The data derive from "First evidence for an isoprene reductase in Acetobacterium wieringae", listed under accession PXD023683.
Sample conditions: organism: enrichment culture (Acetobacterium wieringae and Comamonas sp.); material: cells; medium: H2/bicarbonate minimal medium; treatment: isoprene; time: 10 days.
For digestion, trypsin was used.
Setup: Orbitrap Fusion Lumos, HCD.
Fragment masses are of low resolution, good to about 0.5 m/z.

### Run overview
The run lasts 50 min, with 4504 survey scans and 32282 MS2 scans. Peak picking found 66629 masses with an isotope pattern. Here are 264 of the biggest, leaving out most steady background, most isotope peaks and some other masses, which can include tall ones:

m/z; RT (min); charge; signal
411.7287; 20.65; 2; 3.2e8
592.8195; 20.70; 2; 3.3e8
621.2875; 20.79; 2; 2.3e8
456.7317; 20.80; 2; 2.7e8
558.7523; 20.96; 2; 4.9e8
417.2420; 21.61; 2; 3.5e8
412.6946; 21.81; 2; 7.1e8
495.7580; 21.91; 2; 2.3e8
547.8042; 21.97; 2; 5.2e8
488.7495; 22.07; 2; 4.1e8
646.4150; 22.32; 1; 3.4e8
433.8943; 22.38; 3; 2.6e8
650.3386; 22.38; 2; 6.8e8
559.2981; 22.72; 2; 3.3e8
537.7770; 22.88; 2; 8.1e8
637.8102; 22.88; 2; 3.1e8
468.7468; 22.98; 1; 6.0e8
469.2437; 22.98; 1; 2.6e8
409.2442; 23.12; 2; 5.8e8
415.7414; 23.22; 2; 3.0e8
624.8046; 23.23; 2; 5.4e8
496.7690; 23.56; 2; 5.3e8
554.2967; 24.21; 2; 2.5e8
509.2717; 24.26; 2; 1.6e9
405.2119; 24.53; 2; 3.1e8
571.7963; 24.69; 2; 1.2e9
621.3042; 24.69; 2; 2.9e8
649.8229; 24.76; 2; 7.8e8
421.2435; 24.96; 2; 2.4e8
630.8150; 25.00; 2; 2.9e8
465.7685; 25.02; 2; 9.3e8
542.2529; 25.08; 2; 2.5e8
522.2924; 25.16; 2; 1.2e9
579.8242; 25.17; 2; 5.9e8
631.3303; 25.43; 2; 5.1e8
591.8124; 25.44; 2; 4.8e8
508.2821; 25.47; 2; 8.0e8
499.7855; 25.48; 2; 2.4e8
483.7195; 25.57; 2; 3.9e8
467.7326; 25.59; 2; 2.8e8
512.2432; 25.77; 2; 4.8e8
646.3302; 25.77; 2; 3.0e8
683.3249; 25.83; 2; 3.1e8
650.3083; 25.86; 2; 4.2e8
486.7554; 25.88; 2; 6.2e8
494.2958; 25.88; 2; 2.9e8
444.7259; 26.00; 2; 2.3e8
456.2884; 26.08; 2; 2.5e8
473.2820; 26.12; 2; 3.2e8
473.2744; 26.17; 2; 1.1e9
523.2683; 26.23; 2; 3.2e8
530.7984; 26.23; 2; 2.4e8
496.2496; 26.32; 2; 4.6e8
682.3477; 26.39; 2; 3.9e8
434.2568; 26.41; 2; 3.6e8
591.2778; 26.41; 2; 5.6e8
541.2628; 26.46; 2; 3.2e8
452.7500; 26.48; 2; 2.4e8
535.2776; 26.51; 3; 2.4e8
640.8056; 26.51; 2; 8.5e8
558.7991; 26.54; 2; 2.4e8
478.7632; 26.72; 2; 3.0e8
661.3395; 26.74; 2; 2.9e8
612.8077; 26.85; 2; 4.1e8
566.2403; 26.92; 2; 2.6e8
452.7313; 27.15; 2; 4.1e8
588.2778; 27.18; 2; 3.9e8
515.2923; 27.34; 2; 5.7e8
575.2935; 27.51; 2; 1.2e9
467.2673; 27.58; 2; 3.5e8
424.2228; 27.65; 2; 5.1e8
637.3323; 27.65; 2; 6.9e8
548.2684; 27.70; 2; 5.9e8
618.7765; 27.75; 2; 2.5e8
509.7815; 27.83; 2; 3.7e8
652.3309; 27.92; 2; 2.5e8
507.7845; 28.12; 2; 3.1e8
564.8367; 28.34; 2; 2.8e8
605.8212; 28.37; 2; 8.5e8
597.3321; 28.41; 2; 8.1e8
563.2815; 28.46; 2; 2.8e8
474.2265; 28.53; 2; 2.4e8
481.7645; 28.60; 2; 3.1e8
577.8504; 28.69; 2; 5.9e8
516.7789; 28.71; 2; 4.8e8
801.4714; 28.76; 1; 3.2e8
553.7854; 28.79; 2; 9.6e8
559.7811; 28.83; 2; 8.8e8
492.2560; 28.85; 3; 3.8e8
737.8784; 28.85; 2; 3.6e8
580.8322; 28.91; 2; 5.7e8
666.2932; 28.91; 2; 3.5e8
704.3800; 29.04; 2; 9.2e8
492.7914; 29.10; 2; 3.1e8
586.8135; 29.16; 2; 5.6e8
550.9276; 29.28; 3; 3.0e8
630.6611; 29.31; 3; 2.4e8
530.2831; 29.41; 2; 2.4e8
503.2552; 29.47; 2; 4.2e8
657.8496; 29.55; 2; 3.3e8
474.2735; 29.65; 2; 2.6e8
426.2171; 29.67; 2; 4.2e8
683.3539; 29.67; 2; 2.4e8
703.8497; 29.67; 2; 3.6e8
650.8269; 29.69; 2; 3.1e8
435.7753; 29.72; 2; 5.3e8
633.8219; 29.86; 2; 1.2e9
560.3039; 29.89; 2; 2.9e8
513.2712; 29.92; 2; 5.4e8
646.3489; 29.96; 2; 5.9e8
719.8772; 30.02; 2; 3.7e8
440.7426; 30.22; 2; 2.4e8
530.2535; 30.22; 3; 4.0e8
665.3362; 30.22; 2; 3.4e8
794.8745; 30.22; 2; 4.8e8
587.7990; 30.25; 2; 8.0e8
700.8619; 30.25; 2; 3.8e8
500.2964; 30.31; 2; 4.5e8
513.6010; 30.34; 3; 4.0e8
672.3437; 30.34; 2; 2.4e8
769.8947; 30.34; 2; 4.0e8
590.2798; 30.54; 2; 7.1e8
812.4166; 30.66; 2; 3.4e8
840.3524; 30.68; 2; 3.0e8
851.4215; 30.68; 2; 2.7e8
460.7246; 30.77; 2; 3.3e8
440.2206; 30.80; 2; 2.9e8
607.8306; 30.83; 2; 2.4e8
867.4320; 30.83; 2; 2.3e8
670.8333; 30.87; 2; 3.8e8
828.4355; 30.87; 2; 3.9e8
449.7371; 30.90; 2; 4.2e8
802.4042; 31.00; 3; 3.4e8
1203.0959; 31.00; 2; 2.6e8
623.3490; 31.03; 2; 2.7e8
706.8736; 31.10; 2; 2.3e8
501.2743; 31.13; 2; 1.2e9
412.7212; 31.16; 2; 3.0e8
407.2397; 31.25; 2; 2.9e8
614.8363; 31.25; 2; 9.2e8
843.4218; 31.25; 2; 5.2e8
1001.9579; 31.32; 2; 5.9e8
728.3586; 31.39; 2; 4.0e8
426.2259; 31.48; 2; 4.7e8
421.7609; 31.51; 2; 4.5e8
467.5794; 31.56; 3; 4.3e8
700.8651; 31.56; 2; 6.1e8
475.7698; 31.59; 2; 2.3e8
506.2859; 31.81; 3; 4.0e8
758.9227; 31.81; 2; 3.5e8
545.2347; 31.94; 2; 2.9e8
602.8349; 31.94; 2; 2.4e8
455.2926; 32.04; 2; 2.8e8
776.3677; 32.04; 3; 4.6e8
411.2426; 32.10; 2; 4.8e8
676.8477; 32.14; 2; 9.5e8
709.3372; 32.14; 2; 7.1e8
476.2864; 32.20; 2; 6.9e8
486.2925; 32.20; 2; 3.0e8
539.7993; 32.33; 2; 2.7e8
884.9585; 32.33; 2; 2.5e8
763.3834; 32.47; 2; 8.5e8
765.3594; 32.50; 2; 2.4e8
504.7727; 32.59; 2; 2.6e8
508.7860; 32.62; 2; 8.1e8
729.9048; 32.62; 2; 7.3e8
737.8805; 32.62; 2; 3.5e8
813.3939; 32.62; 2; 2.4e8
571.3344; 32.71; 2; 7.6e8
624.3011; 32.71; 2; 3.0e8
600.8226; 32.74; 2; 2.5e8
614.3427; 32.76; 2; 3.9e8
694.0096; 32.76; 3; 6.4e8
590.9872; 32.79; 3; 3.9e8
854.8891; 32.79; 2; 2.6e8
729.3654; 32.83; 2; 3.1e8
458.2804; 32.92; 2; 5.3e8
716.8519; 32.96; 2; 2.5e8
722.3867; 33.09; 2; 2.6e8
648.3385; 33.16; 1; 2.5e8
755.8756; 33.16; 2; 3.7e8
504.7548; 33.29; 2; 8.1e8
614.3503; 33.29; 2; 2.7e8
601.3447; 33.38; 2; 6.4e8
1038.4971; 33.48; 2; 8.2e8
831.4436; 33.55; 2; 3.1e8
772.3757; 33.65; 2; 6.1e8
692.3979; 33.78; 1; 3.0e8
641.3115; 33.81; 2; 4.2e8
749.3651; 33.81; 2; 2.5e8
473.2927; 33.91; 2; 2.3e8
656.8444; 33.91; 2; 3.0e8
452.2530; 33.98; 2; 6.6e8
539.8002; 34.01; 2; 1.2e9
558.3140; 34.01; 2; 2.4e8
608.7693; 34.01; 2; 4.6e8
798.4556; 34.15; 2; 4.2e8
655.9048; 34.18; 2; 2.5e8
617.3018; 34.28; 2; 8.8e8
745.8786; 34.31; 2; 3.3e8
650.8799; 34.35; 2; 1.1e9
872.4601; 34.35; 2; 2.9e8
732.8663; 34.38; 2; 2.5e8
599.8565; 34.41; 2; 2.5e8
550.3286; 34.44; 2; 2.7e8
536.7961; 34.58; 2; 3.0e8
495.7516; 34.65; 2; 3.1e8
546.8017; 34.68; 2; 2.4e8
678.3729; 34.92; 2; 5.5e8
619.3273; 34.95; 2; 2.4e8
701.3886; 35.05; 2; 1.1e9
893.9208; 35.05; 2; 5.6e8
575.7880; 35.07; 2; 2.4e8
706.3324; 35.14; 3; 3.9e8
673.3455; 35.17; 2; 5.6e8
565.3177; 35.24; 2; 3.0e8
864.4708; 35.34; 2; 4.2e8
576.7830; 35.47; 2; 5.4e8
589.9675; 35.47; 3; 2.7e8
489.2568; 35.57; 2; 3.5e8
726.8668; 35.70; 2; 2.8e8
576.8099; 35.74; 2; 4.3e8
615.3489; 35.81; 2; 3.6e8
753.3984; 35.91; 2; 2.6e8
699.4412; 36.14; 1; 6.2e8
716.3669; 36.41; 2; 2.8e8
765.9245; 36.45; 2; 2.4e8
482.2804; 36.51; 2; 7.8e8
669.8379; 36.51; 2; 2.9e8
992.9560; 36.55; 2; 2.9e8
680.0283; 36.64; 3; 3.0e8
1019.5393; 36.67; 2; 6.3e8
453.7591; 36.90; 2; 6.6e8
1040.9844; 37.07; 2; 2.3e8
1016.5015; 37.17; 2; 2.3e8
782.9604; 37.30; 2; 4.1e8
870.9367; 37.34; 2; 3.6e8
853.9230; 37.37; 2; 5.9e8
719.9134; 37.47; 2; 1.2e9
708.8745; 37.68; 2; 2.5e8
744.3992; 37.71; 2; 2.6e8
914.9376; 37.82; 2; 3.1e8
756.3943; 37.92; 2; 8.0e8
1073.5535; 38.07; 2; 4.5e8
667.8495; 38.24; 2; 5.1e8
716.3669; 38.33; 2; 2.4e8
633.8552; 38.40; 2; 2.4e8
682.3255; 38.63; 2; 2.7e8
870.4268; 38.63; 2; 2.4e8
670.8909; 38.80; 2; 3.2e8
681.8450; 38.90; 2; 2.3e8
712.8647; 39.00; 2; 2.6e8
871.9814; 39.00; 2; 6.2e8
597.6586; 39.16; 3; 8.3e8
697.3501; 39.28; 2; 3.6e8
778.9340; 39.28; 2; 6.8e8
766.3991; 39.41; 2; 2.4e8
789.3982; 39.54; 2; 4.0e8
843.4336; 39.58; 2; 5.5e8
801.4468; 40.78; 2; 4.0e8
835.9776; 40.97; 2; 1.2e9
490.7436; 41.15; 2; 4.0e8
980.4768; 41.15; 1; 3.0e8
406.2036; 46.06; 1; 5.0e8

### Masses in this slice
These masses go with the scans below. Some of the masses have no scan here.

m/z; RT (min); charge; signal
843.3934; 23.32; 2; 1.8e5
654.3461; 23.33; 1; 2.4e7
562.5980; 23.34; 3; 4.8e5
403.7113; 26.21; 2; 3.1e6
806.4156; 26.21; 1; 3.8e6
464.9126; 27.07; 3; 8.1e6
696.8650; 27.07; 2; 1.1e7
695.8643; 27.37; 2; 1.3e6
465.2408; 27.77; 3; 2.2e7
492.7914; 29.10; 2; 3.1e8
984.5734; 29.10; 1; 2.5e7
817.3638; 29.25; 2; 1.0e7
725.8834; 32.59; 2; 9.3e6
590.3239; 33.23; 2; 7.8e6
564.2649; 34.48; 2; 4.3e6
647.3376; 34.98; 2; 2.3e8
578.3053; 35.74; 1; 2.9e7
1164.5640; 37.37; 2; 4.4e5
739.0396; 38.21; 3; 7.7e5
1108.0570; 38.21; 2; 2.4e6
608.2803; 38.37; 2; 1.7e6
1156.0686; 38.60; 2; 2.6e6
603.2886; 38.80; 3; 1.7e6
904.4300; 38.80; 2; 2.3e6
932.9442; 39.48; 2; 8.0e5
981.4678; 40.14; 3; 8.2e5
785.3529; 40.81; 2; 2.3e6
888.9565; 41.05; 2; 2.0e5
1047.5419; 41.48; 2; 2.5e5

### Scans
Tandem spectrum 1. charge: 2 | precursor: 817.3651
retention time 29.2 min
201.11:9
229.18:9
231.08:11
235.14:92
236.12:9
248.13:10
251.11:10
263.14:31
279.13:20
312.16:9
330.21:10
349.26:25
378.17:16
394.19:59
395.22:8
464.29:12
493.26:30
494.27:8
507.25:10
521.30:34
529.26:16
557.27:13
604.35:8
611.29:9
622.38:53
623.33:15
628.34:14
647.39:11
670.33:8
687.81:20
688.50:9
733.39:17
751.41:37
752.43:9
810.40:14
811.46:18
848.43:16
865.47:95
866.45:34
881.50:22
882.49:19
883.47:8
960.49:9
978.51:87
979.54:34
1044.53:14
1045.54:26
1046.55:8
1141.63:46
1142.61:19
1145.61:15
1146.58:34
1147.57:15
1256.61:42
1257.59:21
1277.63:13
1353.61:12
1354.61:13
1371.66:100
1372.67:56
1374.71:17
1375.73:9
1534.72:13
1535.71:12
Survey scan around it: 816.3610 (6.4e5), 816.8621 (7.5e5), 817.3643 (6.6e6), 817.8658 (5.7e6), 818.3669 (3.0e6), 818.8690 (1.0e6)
Annotation: y2 +TK (248.13), y3 +T (349.26), y4 +D (464.29), y5 +G (521.30), y6 +T (622.38), y7 +E (751.41), y8 +N (865.47), y9 +L (978.51), y10 +Y (1141.63), y11 +D (1256.61), y12 +D (1371.66), y13 +Y (1534.72), b2 +VY (263.14), b3 +D (378.17), b4 +D (493.26), b7 +YLN (883.47), y6-H2O (604.35), y7-H2O (733.39), y8-NH3 (848.43), y9-H2O (960.49), y12-H2O (1353.61), y12-NH3 (1354.61), a2 (235.14), a5 (628.34), b4 isotope (494.27), y6 isotope (623.33), y7 isotope (752.43), y8 isotope (866.45), y9 isotope (979.54), y10 isotope (1142.61), y11 isotope (1257.59), y12 isotope (1372.67), y13 isotope (1535.71)
Sequence: VYDDYLNETGDTTK (high, 99%)

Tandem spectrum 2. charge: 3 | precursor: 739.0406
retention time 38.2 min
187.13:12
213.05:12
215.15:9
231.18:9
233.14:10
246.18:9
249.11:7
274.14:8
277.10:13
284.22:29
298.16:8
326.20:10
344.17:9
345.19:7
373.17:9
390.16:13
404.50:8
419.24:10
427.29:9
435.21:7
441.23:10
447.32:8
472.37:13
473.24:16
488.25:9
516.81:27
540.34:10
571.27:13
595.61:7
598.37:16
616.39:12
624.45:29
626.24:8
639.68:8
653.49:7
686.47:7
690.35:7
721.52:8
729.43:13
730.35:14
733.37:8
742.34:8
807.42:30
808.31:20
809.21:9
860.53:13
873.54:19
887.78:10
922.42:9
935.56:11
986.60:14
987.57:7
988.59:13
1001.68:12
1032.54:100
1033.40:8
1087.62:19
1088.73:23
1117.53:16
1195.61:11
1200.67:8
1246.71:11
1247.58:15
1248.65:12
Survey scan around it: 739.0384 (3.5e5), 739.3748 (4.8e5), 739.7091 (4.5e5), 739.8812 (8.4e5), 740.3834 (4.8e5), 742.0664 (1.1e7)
Annotation: y4 (435.21), y7 +PQF (807.42), y7++ (404.50), y8 +D (922.42), y11 +PDI (1247.58), y11++ (624.45), b3 +SGE (274.14), b4 +V (373.17), b5 +V (472.37), b6 +V (571.27), a3 (246.18), y2-NH3 or b4++ (187.13), prec-H2O+++ (733.37), y7 isotope (808.31), y11 isotope (1248.65)
Sequence: SGEVVVIAGGVPDIDPQFC[Carbamidomethyl]AGK (fairly high, 90%)

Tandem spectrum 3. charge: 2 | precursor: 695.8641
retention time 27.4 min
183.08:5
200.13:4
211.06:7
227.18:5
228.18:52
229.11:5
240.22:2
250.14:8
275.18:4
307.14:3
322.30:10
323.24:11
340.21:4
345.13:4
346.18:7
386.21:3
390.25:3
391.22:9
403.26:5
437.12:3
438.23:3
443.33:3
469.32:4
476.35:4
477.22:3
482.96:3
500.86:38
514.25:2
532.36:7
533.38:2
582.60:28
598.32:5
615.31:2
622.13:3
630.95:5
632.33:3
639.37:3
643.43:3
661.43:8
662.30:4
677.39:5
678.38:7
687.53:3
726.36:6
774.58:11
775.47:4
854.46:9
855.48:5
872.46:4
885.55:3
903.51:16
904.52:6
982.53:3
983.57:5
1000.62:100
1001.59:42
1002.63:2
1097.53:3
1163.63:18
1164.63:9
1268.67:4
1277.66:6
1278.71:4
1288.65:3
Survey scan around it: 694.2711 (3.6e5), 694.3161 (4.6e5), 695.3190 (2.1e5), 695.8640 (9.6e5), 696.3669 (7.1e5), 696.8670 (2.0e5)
Annotation: y2 +KK (275.18), y3 +Q (403.26), y4 +E (532.36), y5 +E (661.43), y6 +I (774.58), y7 +E (903.51), y8 +P (1000.62), y8++ (500.86), y9 +Y (1163.63), y9++ (582.60), y10 +N (1277.66), y10++ (639.37), b2 +IN (228.18), b3 +Y (391.22), y3-NH3 (386.21), y4-H2O (514.25), y5-H2O (643.43), y5-H2O++ (322.30), y7-H2O (885.55), y8-H2O (982.53), y8-NH3 (983.57), b2-NH3 (211.06), a2 (200.13), y4 isotope (533.38), y5 isotope (662.30), y6 isotope (775.47), y7 isotope (904.52), y8 isotope (1001.59), y9 isotope (1164.63), y10 isotope (1278.71)
Sequence: INYPEIEEQKK (high, 99%)

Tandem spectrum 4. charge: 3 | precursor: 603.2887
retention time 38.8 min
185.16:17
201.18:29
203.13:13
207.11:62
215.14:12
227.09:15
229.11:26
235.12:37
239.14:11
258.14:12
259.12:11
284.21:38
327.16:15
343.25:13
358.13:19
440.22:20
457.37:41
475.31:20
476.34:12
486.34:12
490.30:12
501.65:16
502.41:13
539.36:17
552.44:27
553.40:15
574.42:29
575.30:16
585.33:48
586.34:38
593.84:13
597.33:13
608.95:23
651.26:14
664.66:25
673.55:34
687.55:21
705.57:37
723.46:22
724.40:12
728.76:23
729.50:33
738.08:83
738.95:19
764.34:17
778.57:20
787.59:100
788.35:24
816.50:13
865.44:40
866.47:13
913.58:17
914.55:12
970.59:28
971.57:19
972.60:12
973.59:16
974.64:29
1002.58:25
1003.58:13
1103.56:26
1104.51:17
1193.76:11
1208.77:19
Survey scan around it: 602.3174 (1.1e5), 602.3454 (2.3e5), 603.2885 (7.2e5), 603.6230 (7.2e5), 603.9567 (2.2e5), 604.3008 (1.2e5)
Annotation: y5 (651.26), y6 +L (764.34), y7 +T (865.44), y8 +H (1002.58), y8++ (501.65), y9 +T (1103.56), y9++ (552.44), y10++ +I (608.95), y11++ +E (673.55), y12++ +E (738.08), y13++ +V (787.59), b2 +AY (235.12), b6 (705.57), a2 (207.11), prec-H2O+++ (597.33), y7 isotope (866.47), y8 isotope (1003.58), y9 isotope (1104.51)
Sequence: AYVEEITHTLEEMSR (high, 99%)

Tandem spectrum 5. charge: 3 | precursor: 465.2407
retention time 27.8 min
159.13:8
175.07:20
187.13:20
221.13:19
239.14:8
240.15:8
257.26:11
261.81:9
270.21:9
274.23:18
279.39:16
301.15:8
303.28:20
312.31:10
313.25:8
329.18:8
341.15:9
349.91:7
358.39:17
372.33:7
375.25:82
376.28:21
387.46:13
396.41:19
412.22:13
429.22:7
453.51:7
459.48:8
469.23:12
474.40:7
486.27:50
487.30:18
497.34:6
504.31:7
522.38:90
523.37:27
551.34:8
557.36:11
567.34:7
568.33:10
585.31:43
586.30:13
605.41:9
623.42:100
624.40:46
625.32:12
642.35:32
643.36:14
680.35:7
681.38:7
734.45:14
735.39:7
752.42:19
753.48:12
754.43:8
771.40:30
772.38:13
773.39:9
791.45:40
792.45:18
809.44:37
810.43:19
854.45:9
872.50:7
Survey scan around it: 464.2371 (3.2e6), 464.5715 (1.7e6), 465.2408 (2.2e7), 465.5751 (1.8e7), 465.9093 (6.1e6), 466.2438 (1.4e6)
Annotation: y1 +R (175.07), y2 +V (274.23), y3 +T (375.25), y4 +F (522.38), y4++ (261.81), y5 +T (623.42), y5++ (312.31), y6 +E (752.42), y7 +G (809.44), b2 +KQ (257.26), b3 +N[Deamidated] (372.33), b4 +G (429.22), b5 +G (486.27), b6 +V (585.31), b7 +G (642.35), b8 +E (771.40), b9 +T (872.50), y4-H2O (504.31), y5-H2O (605.41), y6-H2O (734.45), y7-H2O++ (396.41), y9-H2O++ (474.40), b2-H2O (239.14), b2-NH3 (240.15), b4-NH3 (412.22), b5-NH3 (469.23), b6-H2O (567.34), b9-H2O (854.45), prec-H2O+++ (459.48), y3 isotope (376.28), b5 isotope (487.30), y4 isotope (523.37), b6 isotope (586.30), y5 isotope (624.40), b7 isotope (643.36), y6 isotope (753.48), b8 isotope (772.38), y7 isotope (810.43)
Sequence: KQN[Deamidated]GGVGETFTVR (high, 98%)

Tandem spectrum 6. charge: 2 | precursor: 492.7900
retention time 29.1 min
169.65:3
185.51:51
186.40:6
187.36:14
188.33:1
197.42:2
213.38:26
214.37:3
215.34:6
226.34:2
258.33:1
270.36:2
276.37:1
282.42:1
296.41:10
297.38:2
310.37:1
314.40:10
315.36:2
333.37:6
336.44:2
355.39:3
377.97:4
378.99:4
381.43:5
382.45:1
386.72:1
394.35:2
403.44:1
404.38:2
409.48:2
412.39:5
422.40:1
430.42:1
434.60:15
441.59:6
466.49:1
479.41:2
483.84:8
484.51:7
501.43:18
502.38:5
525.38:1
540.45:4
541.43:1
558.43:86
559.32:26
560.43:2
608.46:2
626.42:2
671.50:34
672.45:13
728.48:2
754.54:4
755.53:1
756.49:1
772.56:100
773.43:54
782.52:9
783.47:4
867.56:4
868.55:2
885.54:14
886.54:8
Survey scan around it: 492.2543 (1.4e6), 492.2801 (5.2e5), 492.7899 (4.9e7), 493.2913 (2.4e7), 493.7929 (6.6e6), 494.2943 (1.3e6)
Annotation: y3 +GEK (333.37), y4 +A (404.38), y5 +P (501.43), y6 +G (558.43), y7 +I (671.50), y8 +T (772.56), y9 +L (885.54), b2 +VL (213.38), b3 +T (314.40), y6-H2O (540.45), y8-H2O (754.54), y9-H2O (867.56), y9-H2O++ (434.60), b3-H2O (296.41), b4-H2O (409.48), a2 (185.51), y5 isotope (502.38), y6 isotope (559.32), y7 isotope (672.45), y8 isotope (773.43), y9 isotope (886.54)
Sequence: VLTIGPAGEK (high, 99%)

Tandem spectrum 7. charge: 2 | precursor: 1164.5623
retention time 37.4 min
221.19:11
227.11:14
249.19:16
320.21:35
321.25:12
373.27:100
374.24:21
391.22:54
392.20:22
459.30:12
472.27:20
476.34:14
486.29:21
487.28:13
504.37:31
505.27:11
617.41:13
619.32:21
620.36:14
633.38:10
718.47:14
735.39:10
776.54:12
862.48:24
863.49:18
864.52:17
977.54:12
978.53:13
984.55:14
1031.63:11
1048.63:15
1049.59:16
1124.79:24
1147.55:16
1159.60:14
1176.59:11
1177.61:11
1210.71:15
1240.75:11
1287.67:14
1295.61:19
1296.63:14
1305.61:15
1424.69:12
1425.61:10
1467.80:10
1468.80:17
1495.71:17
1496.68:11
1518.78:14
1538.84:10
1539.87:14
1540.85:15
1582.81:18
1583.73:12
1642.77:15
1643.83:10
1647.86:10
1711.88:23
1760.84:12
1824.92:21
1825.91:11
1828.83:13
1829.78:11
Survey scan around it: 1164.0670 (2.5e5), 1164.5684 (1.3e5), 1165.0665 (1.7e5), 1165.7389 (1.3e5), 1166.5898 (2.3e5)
Annotation: y3 +PEK (373.27), y4 +V (472.27), y5 +M[Oxidation] (619.32), y6 +V (718.47), y8 +GS (862.48), y9 +D (977.54), y10 +A (1048.63), y11 +Q (1176.59), y13 +YQ (1467.80), y14 +N[Deamidated] (1582.81), y15 +E (1711.88), y16 +L (1824.92), b2 +TF (249.19), b3 +A (320.21), b4 +A (391.22), b5 +I (504.37), b6 +L (617.41), y11-NH3 (1159.60), y12-NH3 (1287.67), b5-H2O (486.29), a2 (221.19), a5 (476.34), y10-NH3 or y19-H2O++ (1031.63), y3 isotope (374.24), b5 isotope (505.27), y14 isotope (1583.73), y16 isotope (1825.91)
Sequence: TFAAILEN[Deamidated]YQQADGSVM[Oxidation]VPEK (low, 45%); TFAAILENYQ[Deamidated]QADGSVM[Oxidation]VPEK (very low, 30%); TFAAILENYQQ[Deamidated]ADGSVM[Oxidation]VPEK (very low, 15%)

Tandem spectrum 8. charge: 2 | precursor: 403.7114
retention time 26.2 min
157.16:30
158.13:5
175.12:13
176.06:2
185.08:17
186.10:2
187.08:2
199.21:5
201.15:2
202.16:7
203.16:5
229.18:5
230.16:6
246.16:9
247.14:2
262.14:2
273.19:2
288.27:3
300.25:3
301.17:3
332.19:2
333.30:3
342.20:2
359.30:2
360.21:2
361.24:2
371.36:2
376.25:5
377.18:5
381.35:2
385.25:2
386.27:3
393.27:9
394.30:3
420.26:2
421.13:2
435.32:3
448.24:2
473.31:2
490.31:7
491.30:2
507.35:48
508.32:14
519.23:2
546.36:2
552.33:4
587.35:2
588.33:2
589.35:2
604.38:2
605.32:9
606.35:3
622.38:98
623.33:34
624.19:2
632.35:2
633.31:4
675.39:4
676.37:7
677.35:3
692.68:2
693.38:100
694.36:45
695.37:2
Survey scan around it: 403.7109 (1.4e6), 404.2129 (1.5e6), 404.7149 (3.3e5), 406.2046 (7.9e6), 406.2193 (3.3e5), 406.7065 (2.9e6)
Annotation: y1 +R (175.12), y2 +A (246.16), y3 +F (393.27), y4 +N (507.35), y5 +D (622.38), y6 +A (693.38), b2 +LA (185.08), b3 +D (300.25), y2-NH3 (229.18), y3-NH3 (376.25), y4-NH3 (490.31), y5-NH3 (605.32), y6-H2O (675.39), y6-NH3 (676.37), a4 (386.27), a2 or y1-H2O (157.16), y3 isotope (394.30), y4-NH3 isotope (491.30), y4 isotope (508.32), y5-NH3 isotope (606.35), y5 isotope (623.33), y6-NH3 isotope (677.35), y6 isotope (694.36)
Sequence: LADNFAR (high, 99%)

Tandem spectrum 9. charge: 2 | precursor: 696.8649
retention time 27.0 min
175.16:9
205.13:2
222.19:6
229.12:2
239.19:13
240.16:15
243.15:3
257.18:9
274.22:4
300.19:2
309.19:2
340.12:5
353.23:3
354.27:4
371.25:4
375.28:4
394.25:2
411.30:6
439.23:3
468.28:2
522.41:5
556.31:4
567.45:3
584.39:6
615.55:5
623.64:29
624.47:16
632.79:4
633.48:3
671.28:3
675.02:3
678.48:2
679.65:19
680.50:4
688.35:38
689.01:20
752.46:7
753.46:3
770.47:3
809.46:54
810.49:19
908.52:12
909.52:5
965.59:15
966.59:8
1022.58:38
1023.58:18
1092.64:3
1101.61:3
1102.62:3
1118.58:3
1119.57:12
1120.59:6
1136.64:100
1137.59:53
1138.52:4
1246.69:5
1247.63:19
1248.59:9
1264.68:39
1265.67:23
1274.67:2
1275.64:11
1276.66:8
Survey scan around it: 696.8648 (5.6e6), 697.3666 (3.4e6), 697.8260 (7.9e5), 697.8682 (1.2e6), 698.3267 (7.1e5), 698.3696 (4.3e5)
Against scan 5, this peptide measures about 0.99 Da lighter. Recurring here: that scan's b2, y1, y2, y3, y4 and y7.
Annotation: y1 +R (175.16), y2 +V (274.22), y3 +T (375.28), y4 +F (522.41), y7 +GET (809.46), y8 +V (908.52), y9 +G (965.59), y10 +G (1022.58), y11 +N (1136.64), y12 +Q (1264.68), b2 +KQ (257.18), b3 +N (371.25), b6 +GGV (584.39), b8 +GE (770.47), b11 +TFT (1119.57), y11-H2O (1118.58), y12-H2O (1246.69), y12-NH3 (1247.63), b2-H2O (239.19), b2-NH3 (240.16), b3-H2O (353.23), b3-NH3 (354.27), b4-NH3 (411.30), b5-NH3 (468.28), b6-NH3 (567.45), b11-H2O (1101.61), b11-NH3 (1102.62), a2 (229.12), a6 (556.31), y7 isotope (810.49), y8 isotope (909.52), y9 isotope (966.59), y10 isotope (1023.58), b11 isotope (1120.59), y11 isotope (1137.59), y12-NH3 isotope (1248.59), y12 isotope (1265.67)
Sequence: KQNGGVGETFTVR (high, 99%)

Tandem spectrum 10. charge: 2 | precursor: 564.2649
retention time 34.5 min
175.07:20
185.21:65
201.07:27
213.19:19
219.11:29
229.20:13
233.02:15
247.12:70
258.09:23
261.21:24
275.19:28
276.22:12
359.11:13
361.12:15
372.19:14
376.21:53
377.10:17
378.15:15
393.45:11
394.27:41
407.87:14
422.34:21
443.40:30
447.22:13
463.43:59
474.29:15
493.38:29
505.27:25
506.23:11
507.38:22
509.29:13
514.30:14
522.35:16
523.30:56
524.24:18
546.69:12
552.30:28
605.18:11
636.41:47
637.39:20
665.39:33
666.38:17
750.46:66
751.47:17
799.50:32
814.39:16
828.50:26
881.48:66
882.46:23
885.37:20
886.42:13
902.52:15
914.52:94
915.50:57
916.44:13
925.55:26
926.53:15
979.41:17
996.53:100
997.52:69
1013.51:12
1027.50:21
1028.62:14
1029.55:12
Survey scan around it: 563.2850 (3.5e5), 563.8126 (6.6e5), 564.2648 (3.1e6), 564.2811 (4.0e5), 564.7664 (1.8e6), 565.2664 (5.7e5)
Annotation: y2 +QK (275.19), y3 +T (376.21), y4 +F (523.30), y5 +L (636.41), y6 +N (750.46), y7 +M (881.48), y8 +D (996.53), b2 +MD (247.12), b3 +M (378.15), b5 +NL (605.18), y4-H2O (505.27), a2 (219.11), y3 isotope (377.10), y4-H2O isotope (506.23), y4 isotope (524.24), y5 isotope (637.39), y6 isotope (751.47), y7 isotope (882.46), y8 isotope (997.52)
Sequence: MDMNLFTQK (high, 99%)

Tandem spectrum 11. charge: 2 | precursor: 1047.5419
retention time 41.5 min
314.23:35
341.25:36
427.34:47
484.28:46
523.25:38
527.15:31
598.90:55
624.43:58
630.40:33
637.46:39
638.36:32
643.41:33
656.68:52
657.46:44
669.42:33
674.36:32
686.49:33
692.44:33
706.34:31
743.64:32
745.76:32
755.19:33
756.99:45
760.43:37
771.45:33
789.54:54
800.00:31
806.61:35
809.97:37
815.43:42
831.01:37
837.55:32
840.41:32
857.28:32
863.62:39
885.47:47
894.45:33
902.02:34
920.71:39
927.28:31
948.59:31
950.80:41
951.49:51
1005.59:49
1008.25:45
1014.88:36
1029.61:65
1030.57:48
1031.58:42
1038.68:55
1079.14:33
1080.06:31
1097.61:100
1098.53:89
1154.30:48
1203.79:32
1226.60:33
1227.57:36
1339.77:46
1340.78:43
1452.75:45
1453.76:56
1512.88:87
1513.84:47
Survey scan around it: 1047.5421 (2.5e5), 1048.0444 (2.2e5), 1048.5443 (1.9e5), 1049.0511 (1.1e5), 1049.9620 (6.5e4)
Annotation: y5 (523.25), y6 +N (637.46), y8 +TF (885.47), y10 +PD (1097.61), y11 +E (1226.60), y12 +L (1339.77), y13 +I (1452.75), b3 +NLL (341.25), b6-H2O (624.43), prec-H2O++ (1038.68), y12 isotope (1340.78)
Sequence: NLLAETILEPDTFNTGAFK (fairly high, 90%)

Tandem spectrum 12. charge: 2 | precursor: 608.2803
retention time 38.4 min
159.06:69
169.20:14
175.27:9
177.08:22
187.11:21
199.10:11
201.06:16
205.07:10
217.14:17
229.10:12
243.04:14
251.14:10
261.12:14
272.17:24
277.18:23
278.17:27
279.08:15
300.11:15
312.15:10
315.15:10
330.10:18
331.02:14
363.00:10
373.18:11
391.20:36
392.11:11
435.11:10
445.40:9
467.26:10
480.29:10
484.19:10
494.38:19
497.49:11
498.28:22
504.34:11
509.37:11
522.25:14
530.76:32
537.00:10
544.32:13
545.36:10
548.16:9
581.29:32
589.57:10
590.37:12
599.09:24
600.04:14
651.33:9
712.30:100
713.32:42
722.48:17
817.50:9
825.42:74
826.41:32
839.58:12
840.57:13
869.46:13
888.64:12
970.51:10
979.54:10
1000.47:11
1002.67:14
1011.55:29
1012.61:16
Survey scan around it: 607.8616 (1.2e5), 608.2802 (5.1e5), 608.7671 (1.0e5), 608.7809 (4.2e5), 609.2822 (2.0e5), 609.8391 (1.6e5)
Annotation: y2 +MK (278.17), y4 +TD (494.38), y5 +S (581.29), y6 +M (712.30), y7 +I (825.42), y8 +W (1011.55), b2 +GF (205.07), b3 +W (391.20), b4 +I (504.34), b6 +MS (722.48), y2-NH3 (261.12), b2-H2O (187.11), b3-H2O (373.18), a2 (177.08), immonium W (159.06), b3 isotope (392.11), y6 isotope (713.32), y7 isotope (826.41), y8 isotope (1012.61)
Sequence: GFWIMSTDMK (high, 99%)

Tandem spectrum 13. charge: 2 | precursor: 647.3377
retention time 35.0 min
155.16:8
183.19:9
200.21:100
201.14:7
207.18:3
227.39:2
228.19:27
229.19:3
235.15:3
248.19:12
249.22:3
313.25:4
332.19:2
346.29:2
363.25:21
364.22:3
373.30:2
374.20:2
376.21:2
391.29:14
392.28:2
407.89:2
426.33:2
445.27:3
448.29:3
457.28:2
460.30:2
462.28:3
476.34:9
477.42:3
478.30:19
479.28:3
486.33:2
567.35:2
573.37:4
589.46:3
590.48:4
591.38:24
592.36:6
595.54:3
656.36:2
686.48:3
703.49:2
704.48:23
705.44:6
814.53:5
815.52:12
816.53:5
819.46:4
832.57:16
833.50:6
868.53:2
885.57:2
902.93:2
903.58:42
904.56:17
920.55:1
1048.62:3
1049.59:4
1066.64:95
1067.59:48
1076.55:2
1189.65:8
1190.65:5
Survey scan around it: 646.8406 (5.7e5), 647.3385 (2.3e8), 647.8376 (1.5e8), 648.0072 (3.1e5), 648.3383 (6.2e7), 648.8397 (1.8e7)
Annotation: y2 +TK (248.19), y4 +DD (478.30), y5 +I (591.38), y6 +I (704.48), y7 +Q (832.57), y8 +A (903.58), y9 +Y (1066.64), b2 +NI (228.19), b3 +Y (391.29), b4 +A (462.28), b6 +QI (703.49), b7 +I (816.53), y3-NH3 (346.29), y4-H2O (460.30), y7-H2O (814.53), y7-NH3 (815.52), y8-H2O (885.57), y9-H2O (1048.62), y9-NH3 (1049.59), b3-H2O (373.30), b3-NH3 (374.20), b4-NH3 (445.27), a2 (200.21), y3 or a3 (363.25), b3 isotope (392.28), y4 isotope (479.28), y5 isotope (592.36), y6 isotope (705.44), y7 isotope (833.50), y8 isotope (904.56), y9 isotope (1067.59)
Sequence: NIYAQIIDDTK (high, 99%)

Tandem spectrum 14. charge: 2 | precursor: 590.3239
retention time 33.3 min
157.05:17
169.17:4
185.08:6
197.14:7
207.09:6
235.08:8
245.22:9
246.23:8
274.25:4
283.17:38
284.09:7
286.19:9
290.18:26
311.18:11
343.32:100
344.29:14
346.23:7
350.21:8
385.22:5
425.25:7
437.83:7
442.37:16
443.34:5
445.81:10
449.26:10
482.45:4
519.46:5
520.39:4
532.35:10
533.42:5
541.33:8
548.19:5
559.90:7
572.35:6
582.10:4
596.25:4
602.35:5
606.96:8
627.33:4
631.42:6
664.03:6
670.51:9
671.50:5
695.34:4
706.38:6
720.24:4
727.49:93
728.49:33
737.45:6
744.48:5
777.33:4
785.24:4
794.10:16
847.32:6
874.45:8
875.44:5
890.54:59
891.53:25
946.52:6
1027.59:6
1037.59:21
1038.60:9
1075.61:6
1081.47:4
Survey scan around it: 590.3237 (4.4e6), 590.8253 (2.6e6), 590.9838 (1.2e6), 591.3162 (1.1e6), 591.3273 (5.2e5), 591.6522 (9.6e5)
Annotation: y2 +VK (246.23), y3 +P (343.32), y4 +V (442.37), y5 +V (541.33), y6 +E (670.51), y7 +G (727.49), y8 +Y (890.54), y8++ (445.81), y9 +F (1037.59), y9++ (519.46), b3 +AAF (290.18), y4 isotope (443.34), y6 isotope (671.50), y7 isotope (728.49), y8 isotope (891.53), y9 isotope (1038.60)
Sequence: AAFYGEVVPVK (high, 99%)

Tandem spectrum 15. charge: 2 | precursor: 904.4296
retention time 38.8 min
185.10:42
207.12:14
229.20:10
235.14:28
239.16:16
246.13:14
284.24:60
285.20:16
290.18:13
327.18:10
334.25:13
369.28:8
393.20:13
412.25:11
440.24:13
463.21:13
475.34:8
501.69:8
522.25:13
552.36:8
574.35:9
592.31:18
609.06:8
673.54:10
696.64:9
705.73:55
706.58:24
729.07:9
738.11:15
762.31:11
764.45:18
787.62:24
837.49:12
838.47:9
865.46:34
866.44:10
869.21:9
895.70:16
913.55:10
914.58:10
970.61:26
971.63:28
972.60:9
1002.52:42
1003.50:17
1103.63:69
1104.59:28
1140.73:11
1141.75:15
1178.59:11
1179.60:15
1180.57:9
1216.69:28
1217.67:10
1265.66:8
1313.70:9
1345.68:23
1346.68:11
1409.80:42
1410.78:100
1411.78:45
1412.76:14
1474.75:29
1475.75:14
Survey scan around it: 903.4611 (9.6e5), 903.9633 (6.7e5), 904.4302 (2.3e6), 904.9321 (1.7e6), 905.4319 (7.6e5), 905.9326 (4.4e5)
The same neutral mass as scan 4, at another charge and at about the same time. Recurring here: scan 4's y8, y8++, y9, y9++, y10++, y11++, y12++ and y13++.
Annotation: y3 +MSR (393.20), y4 +E (522.25), y6 +LE (764.45), y7 +T (865.46), y8 +H (1002.52), y8++ (501.69), y9 +T (1103.63), y9++ (552.36), y10 +I (1216.69), y10++ (609.06), y11 +E (1345.68), y11++ (673.54), y12 +E (1474.75), y12++ (738.11), y13++ +V (787.62), y14++ +Y (869.21), b2 +AY (235.14), b3 +V (334.25), b4 +E (463.21), b5 +E (592.31), b5-H2O (574.35), a2 (207.12), prec-H2O++ (895.70), y7 isotope (866.44), y8 isotope (1003.50), y9 isotope (1104.59), y10 isotope (1217.67), y11 isotope (1346.68), y12 isotope (1475.75)
Sequence: AYVEEITHTLEEMSR (high, 99%)

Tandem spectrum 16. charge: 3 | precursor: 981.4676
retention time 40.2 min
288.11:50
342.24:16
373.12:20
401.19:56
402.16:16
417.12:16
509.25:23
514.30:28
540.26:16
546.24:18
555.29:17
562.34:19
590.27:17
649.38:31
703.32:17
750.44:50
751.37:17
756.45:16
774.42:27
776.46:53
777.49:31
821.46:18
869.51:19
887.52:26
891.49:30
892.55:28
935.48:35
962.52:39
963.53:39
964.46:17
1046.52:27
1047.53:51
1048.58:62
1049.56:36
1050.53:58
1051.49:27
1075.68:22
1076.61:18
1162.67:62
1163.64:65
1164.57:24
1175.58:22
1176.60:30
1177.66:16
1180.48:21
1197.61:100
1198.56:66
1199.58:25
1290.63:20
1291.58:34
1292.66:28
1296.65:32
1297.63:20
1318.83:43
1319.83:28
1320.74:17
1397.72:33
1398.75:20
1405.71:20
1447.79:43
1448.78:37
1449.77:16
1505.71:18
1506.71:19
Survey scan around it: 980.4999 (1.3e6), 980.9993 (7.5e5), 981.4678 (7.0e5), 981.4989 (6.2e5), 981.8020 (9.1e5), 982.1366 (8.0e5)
Annotation: y5 (562.34), y6 +S (649.38), y7 +T (750.44), y8 +A (821.46), y9 +N (935.48), y10 +D (1050.53), y11 +F (1197.61), y12 +V (1296.65), y13 +T (1397.72), b6 (590.27), b7 +I (703.32), b8 +A (774.42), b9 +I (887.52), y11-NH3 (1180.48), b9-H2O (869.51), y7 isotope (751.37), y10 isotope (1051.49), y11 isotope (1198.56), y12 isotope (1297.63), y13 isotope (1398.75)
Sequence: TSGQTDIAITAEDELTVFDNATSTGQTR (fairly high, 90%)

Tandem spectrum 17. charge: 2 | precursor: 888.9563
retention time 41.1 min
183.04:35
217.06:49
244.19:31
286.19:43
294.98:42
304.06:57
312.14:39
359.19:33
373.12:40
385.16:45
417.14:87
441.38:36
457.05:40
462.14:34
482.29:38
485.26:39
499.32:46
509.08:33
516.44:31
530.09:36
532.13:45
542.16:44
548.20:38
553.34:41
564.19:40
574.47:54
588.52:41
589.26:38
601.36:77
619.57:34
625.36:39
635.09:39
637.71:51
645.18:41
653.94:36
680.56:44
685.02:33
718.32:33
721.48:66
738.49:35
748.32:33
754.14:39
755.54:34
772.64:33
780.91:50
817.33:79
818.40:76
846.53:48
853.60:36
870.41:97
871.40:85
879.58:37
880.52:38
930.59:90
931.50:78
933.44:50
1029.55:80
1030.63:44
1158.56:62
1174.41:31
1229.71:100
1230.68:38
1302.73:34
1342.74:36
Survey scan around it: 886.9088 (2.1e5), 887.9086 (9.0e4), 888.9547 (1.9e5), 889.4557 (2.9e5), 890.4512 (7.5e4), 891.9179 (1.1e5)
Annotation: y5 (574.47), y7 +KD (817.33), y8 +L (930.59), y9 +V (1029.55), y10 +E (1158.56), y11 +A (1229.71), y12 +L (1342.74), y14++ +SM (780.91), b2 +SE (217.06), b3 +S (304.06), b5 +ML (548.20), b7 +AE (748.32), b4-H2O (417.14), y9 isotope (1030.63), y11 isotope (1230.68)
Sequence: SESMLAEVLKDANELK (high, 99%)

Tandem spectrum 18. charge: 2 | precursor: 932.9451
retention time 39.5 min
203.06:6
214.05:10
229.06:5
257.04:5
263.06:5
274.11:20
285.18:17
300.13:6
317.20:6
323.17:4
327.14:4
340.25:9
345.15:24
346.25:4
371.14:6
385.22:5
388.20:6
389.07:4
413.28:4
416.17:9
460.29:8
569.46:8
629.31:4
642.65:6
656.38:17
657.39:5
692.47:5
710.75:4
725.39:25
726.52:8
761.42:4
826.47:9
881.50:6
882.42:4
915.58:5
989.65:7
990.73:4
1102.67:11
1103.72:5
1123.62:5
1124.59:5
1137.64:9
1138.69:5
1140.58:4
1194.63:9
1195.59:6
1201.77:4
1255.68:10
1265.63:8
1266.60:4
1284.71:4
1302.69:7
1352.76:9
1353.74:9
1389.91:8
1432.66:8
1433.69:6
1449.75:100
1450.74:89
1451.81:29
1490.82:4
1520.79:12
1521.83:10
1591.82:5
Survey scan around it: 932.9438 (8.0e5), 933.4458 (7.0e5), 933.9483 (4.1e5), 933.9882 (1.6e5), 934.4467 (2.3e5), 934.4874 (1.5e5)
Annotation: y5 (725.39), y6 +R (881.50), y9 +ANQ (1194.63), y10 +A (1265.63), y11 +S (1352.76), y12 +P (1449.75), y13 +A (1520.79), y14 +A (1591.82), b3 +AAM (274.11), b4 +A (345.15), b5 +A (416.17), b12 (1140.58), y12-NH3 (1432.66), b4-H2O (327.14), a4 (317.20), a5 (388.20), y5 isotope (726.52), y6 isotope (882.42), y9 isotope (1195.59), y10 isotope (1266.60), y12-NH3 isotope (1433.69), y12 isotope (1450.74), y13 isotope (1521.83)
Sequence: AAMAAPSAANQRPWEFF (high, 99%)

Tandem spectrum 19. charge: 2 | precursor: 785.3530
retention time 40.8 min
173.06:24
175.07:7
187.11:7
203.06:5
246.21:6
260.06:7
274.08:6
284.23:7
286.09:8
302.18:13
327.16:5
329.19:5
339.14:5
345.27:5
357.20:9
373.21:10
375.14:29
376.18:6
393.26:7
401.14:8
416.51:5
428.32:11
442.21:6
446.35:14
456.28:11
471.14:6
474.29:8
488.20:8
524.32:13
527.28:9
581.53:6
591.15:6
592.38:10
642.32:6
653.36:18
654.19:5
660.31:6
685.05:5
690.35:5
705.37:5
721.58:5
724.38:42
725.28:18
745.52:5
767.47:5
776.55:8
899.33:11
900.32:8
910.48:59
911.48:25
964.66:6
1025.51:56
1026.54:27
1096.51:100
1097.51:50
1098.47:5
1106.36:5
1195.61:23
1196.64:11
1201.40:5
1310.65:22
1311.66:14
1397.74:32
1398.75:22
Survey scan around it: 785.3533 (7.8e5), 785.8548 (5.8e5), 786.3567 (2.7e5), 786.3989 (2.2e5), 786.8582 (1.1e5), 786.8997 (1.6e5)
Annotation: y1 +R (175.07), y2 +A (246.21), y3 +F (393.26), y4 +M (524.32), y5 +E (653.36), y6 +A (724.38), y7 +W (910.48), y8 +D (1025.51), y9 +A (1096.51), y10 +V (1195.61), y11 +D (1310.65), y12 +S (1397.74), b2 +TA (173.06), b3 +S (260.06), b4 +D (375.14), b5 +V (474.29), b7 +AD (660.31), y12-H2O++ (690.35), b4-H2O (357.20), b5-H2O (456.28), b6-H2O (527.28), b7-H2O (642.32), a5 (446.35), prec-H2O++ (776.55), y5 isotope (654.19), y6 isotope (725.28), y7 isotope (911.48), y8 isotope (1026.54), y9 isotope (1097.51), y10 isotope (1196.64), y11 isotope (1311.66), y12 isotope (1398.75)
Sequence: TASDVADWAEMFAR (high, 99%)

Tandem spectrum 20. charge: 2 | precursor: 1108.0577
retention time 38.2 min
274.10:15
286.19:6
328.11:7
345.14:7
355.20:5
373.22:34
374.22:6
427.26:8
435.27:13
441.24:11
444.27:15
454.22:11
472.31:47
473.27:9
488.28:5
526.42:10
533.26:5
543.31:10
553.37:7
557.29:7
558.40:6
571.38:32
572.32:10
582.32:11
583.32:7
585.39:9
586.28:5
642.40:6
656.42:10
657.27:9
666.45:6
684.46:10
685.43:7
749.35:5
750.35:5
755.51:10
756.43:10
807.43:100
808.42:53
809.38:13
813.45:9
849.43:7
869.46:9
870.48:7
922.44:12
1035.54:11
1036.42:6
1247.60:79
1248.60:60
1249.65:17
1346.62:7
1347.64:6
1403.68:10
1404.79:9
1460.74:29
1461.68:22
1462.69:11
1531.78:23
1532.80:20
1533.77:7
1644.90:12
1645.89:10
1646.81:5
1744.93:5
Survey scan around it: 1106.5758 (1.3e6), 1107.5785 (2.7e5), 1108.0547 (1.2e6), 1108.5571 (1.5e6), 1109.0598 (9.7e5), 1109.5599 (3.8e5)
The same neutral mass as scan 2, at another charge and at about the same time. Recurring here: scan 2's b3, b4, b5, b6, y4, y7, y8 and y11.
Annotation: y4 (435.27), y5 +F (582.32), y7 +PQ (807.43), y8 +D (922.44), y9 +I (1035.54), y11 +PD (1247.60), y12 +V (1346.62), y13 +G (1403.68), y14 +G (1460.74), y15 +A (1531.78), y16 +I (1644.90), b3 +SGE (274.10), b4 +V (373.22), b5 +V (472.31), b6 +V (571.38), b7 +I (684.46), b8 +A (755.51), b10 +GG (869.46), b4-H2O (355.20), b5-H2O (454.22), b6-H2O (553.37), b7-H2O (666.45), a4 (345.14), a5 (444.27), a6 (543.31), a7 (656.42), b4 isotope (374.22), b5 isotope (473.27), b6 isotope (572.32), y7 isotope (808.42), y9 isotope (1036.42), y11 isotope (1248.60), y12 isotope (1347.64), y13 isotope (1404.79), y14 isotope (1461.68), y15 isotope (1532.80), y16 isotope (1645.89)
Sequence: SGEVVVIAGGVPDIDPQFC[Carbamidomethyl]AGK (high, 99%)

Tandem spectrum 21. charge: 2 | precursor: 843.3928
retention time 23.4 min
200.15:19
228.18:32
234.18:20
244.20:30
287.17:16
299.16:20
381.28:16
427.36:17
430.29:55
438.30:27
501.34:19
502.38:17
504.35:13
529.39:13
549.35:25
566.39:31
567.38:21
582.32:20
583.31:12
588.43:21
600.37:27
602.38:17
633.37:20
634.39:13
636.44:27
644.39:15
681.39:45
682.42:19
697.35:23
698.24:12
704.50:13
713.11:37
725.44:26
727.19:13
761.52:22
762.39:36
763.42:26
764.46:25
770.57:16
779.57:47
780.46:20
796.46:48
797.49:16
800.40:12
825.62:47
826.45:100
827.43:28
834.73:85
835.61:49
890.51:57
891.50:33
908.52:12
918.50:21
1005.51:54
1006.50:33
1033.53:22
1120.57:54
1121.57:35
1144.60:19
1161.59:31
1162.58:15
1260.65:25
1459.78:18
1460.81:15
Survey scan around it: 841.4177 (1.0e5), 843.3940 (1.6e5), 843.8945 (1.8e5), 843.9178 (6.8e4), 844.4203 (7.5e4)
Annotation: y2 +SK (234.18), y3 +F (381.28), y4 +G (438.30), y5 +Q (566.39), y6 +D (681.39), y7 +N[Deamidated] (796.46), b4 (504.35), b5 +E (633.37), b6 +E (762.39), b7 +K (890.51), b8 +N[Deamidated] (1005.51), b9 +D (1120.57), y5-NH3 (549.35), b2-NH3 (287.17), prec-H2O++ (834.73), y6 isotope (682.42), y7 isotope (797.49), b7 isotope (891.50), b8 isotope (1006.50), b9 isotope (1121.57)
Sequence: FRAEEEKN[Deamidated]DQGFSK (high, 98%)

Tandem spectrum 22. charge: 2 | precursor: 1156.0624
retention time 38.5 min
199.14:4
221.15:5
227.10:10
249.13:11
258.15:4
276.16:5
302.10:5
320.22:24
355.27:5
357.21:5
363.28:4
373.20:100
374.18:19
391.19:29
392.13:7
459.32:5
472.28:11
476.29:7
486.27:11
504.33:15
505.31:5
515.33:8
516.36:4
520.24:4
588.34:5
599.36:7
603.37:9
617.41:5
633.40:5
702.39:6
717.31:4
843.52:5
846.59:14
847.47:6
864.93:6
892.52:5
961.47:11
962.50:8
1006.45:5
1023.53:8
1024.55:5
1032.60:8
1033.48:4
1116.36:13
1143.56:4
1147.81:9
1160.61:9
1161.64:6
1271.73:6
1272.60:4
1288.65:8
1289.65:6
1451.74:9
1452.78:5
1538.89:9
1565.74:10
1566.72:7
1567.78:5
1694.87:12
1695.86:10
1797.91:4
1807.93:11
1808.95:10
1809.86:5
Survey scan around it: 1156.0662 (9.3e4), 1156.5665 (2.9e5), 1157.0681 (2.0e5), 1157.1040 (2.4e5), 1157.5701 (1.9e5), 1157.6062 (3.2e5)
Annotation: y2 +EK (276.16), y4 +VP (472.28), y5 +M (603.37), y6 +V (702.39), y8 +GS (846.59), y9 +D (961.47), y10 +A (1032.60), y11 +Q (1160.61), y12 +Q (1288.65), y13 +Y (1451.74), y14 +N (1565.74), y15 +E (1694.87), y16 +L (1807.93), b2 +TF (249.13), b3 +A (320.22), b4 +A (391.19), b5 +I (504.33), b6 +L (617.41), b9 +ENY (1023.53), y2-H2O (258.15), y3-H2O (355.27), y11-NH3 (1143.56), y12-NH3 (1271.73), b3-H2O (302.10), b5-H2O (486.27), b6-H2O (599.36), b8-NH3 (843.52), b9-NH3 (1006.45), a2 (221.15), a4 (363.28), a5 (476.29), y3 or b4-H2O (373.20), b4 isotope (392.13), b5 isotope (505.31), y8 isotope (847.47), y9 isotope (962.50), b9 isotope (1024.55), y10 isotope (1033.48), y11 isotope (1161.64), y12-NH3 isotope (1272.60), y12 isotope (1289.65), y13 isotope (1452.78), y14 isotope (1566.72), y15 isotope (1695.86), y16 isotope (1808.95)
Sequence: TFAAILENYQQADGSVMVPEK (high, 99%)

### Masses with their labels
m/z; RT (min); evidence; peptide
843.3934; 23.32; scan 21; FRAEEEKN[Deamidated]DQGFSK
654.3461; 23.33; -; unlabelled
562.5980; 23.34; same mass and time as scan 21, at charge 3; FRAEEEKN[Deamidated]DQGFSK
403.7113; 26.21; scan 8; LADNFAR
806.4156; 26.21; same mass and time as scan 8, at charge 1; LADNFAR
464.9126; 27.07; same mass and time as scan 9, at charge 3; KQNGGVGETFTVR
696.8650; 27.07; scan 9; KQNGGVGETFTVR
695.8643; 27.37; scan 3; INYPEIEEQKK
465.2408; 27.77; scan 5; KQN[Deamidated]GGVGETFTVR
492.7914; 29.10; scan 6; VLTIGPAGEK
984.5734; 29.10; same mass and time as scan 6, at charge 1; VLTIGPAGEK
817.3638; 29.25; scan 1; VYDDYLNETGDTTK
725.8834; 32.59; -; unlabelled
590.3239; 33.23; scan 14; AAFYGEVVPVK
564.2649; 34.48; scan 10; MDMNLFTQK
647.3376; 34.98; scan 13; NIYAQIIDDTK
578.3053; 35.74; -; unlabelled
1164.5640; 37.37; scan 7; TFAAILEN[Deamidated]YQQADGSVM[Oxidation]VPEK (uncertain)
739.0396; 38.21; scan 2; SGEVVVIAGGVPDIDPQFC[Carbamidomethyl]AGK
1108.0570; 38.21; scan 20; SGEVVVIAGGVPDIDPQFC[Carbamidomethyl]AGK
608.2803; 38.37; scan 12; GFWIMSTDMK
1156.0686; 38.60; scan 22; TFAAILENYQQADGSVMVPEK
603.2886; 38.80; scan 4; AYVEEITHTLEEMSR
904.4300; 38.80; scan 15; AYVEEITHTLEEMSR
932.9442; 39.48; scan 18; AAMAAPSAANQRPWEFF
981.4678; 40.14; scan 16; TSGQTDIAITAEDELTVFDNATSTGQTR
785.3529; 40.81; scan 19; TASDVADWAEMFAR
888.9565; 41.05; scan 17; SESMLAEVLKDANELK
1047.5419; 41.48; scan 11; NLLAETILEPDTFNTGAFK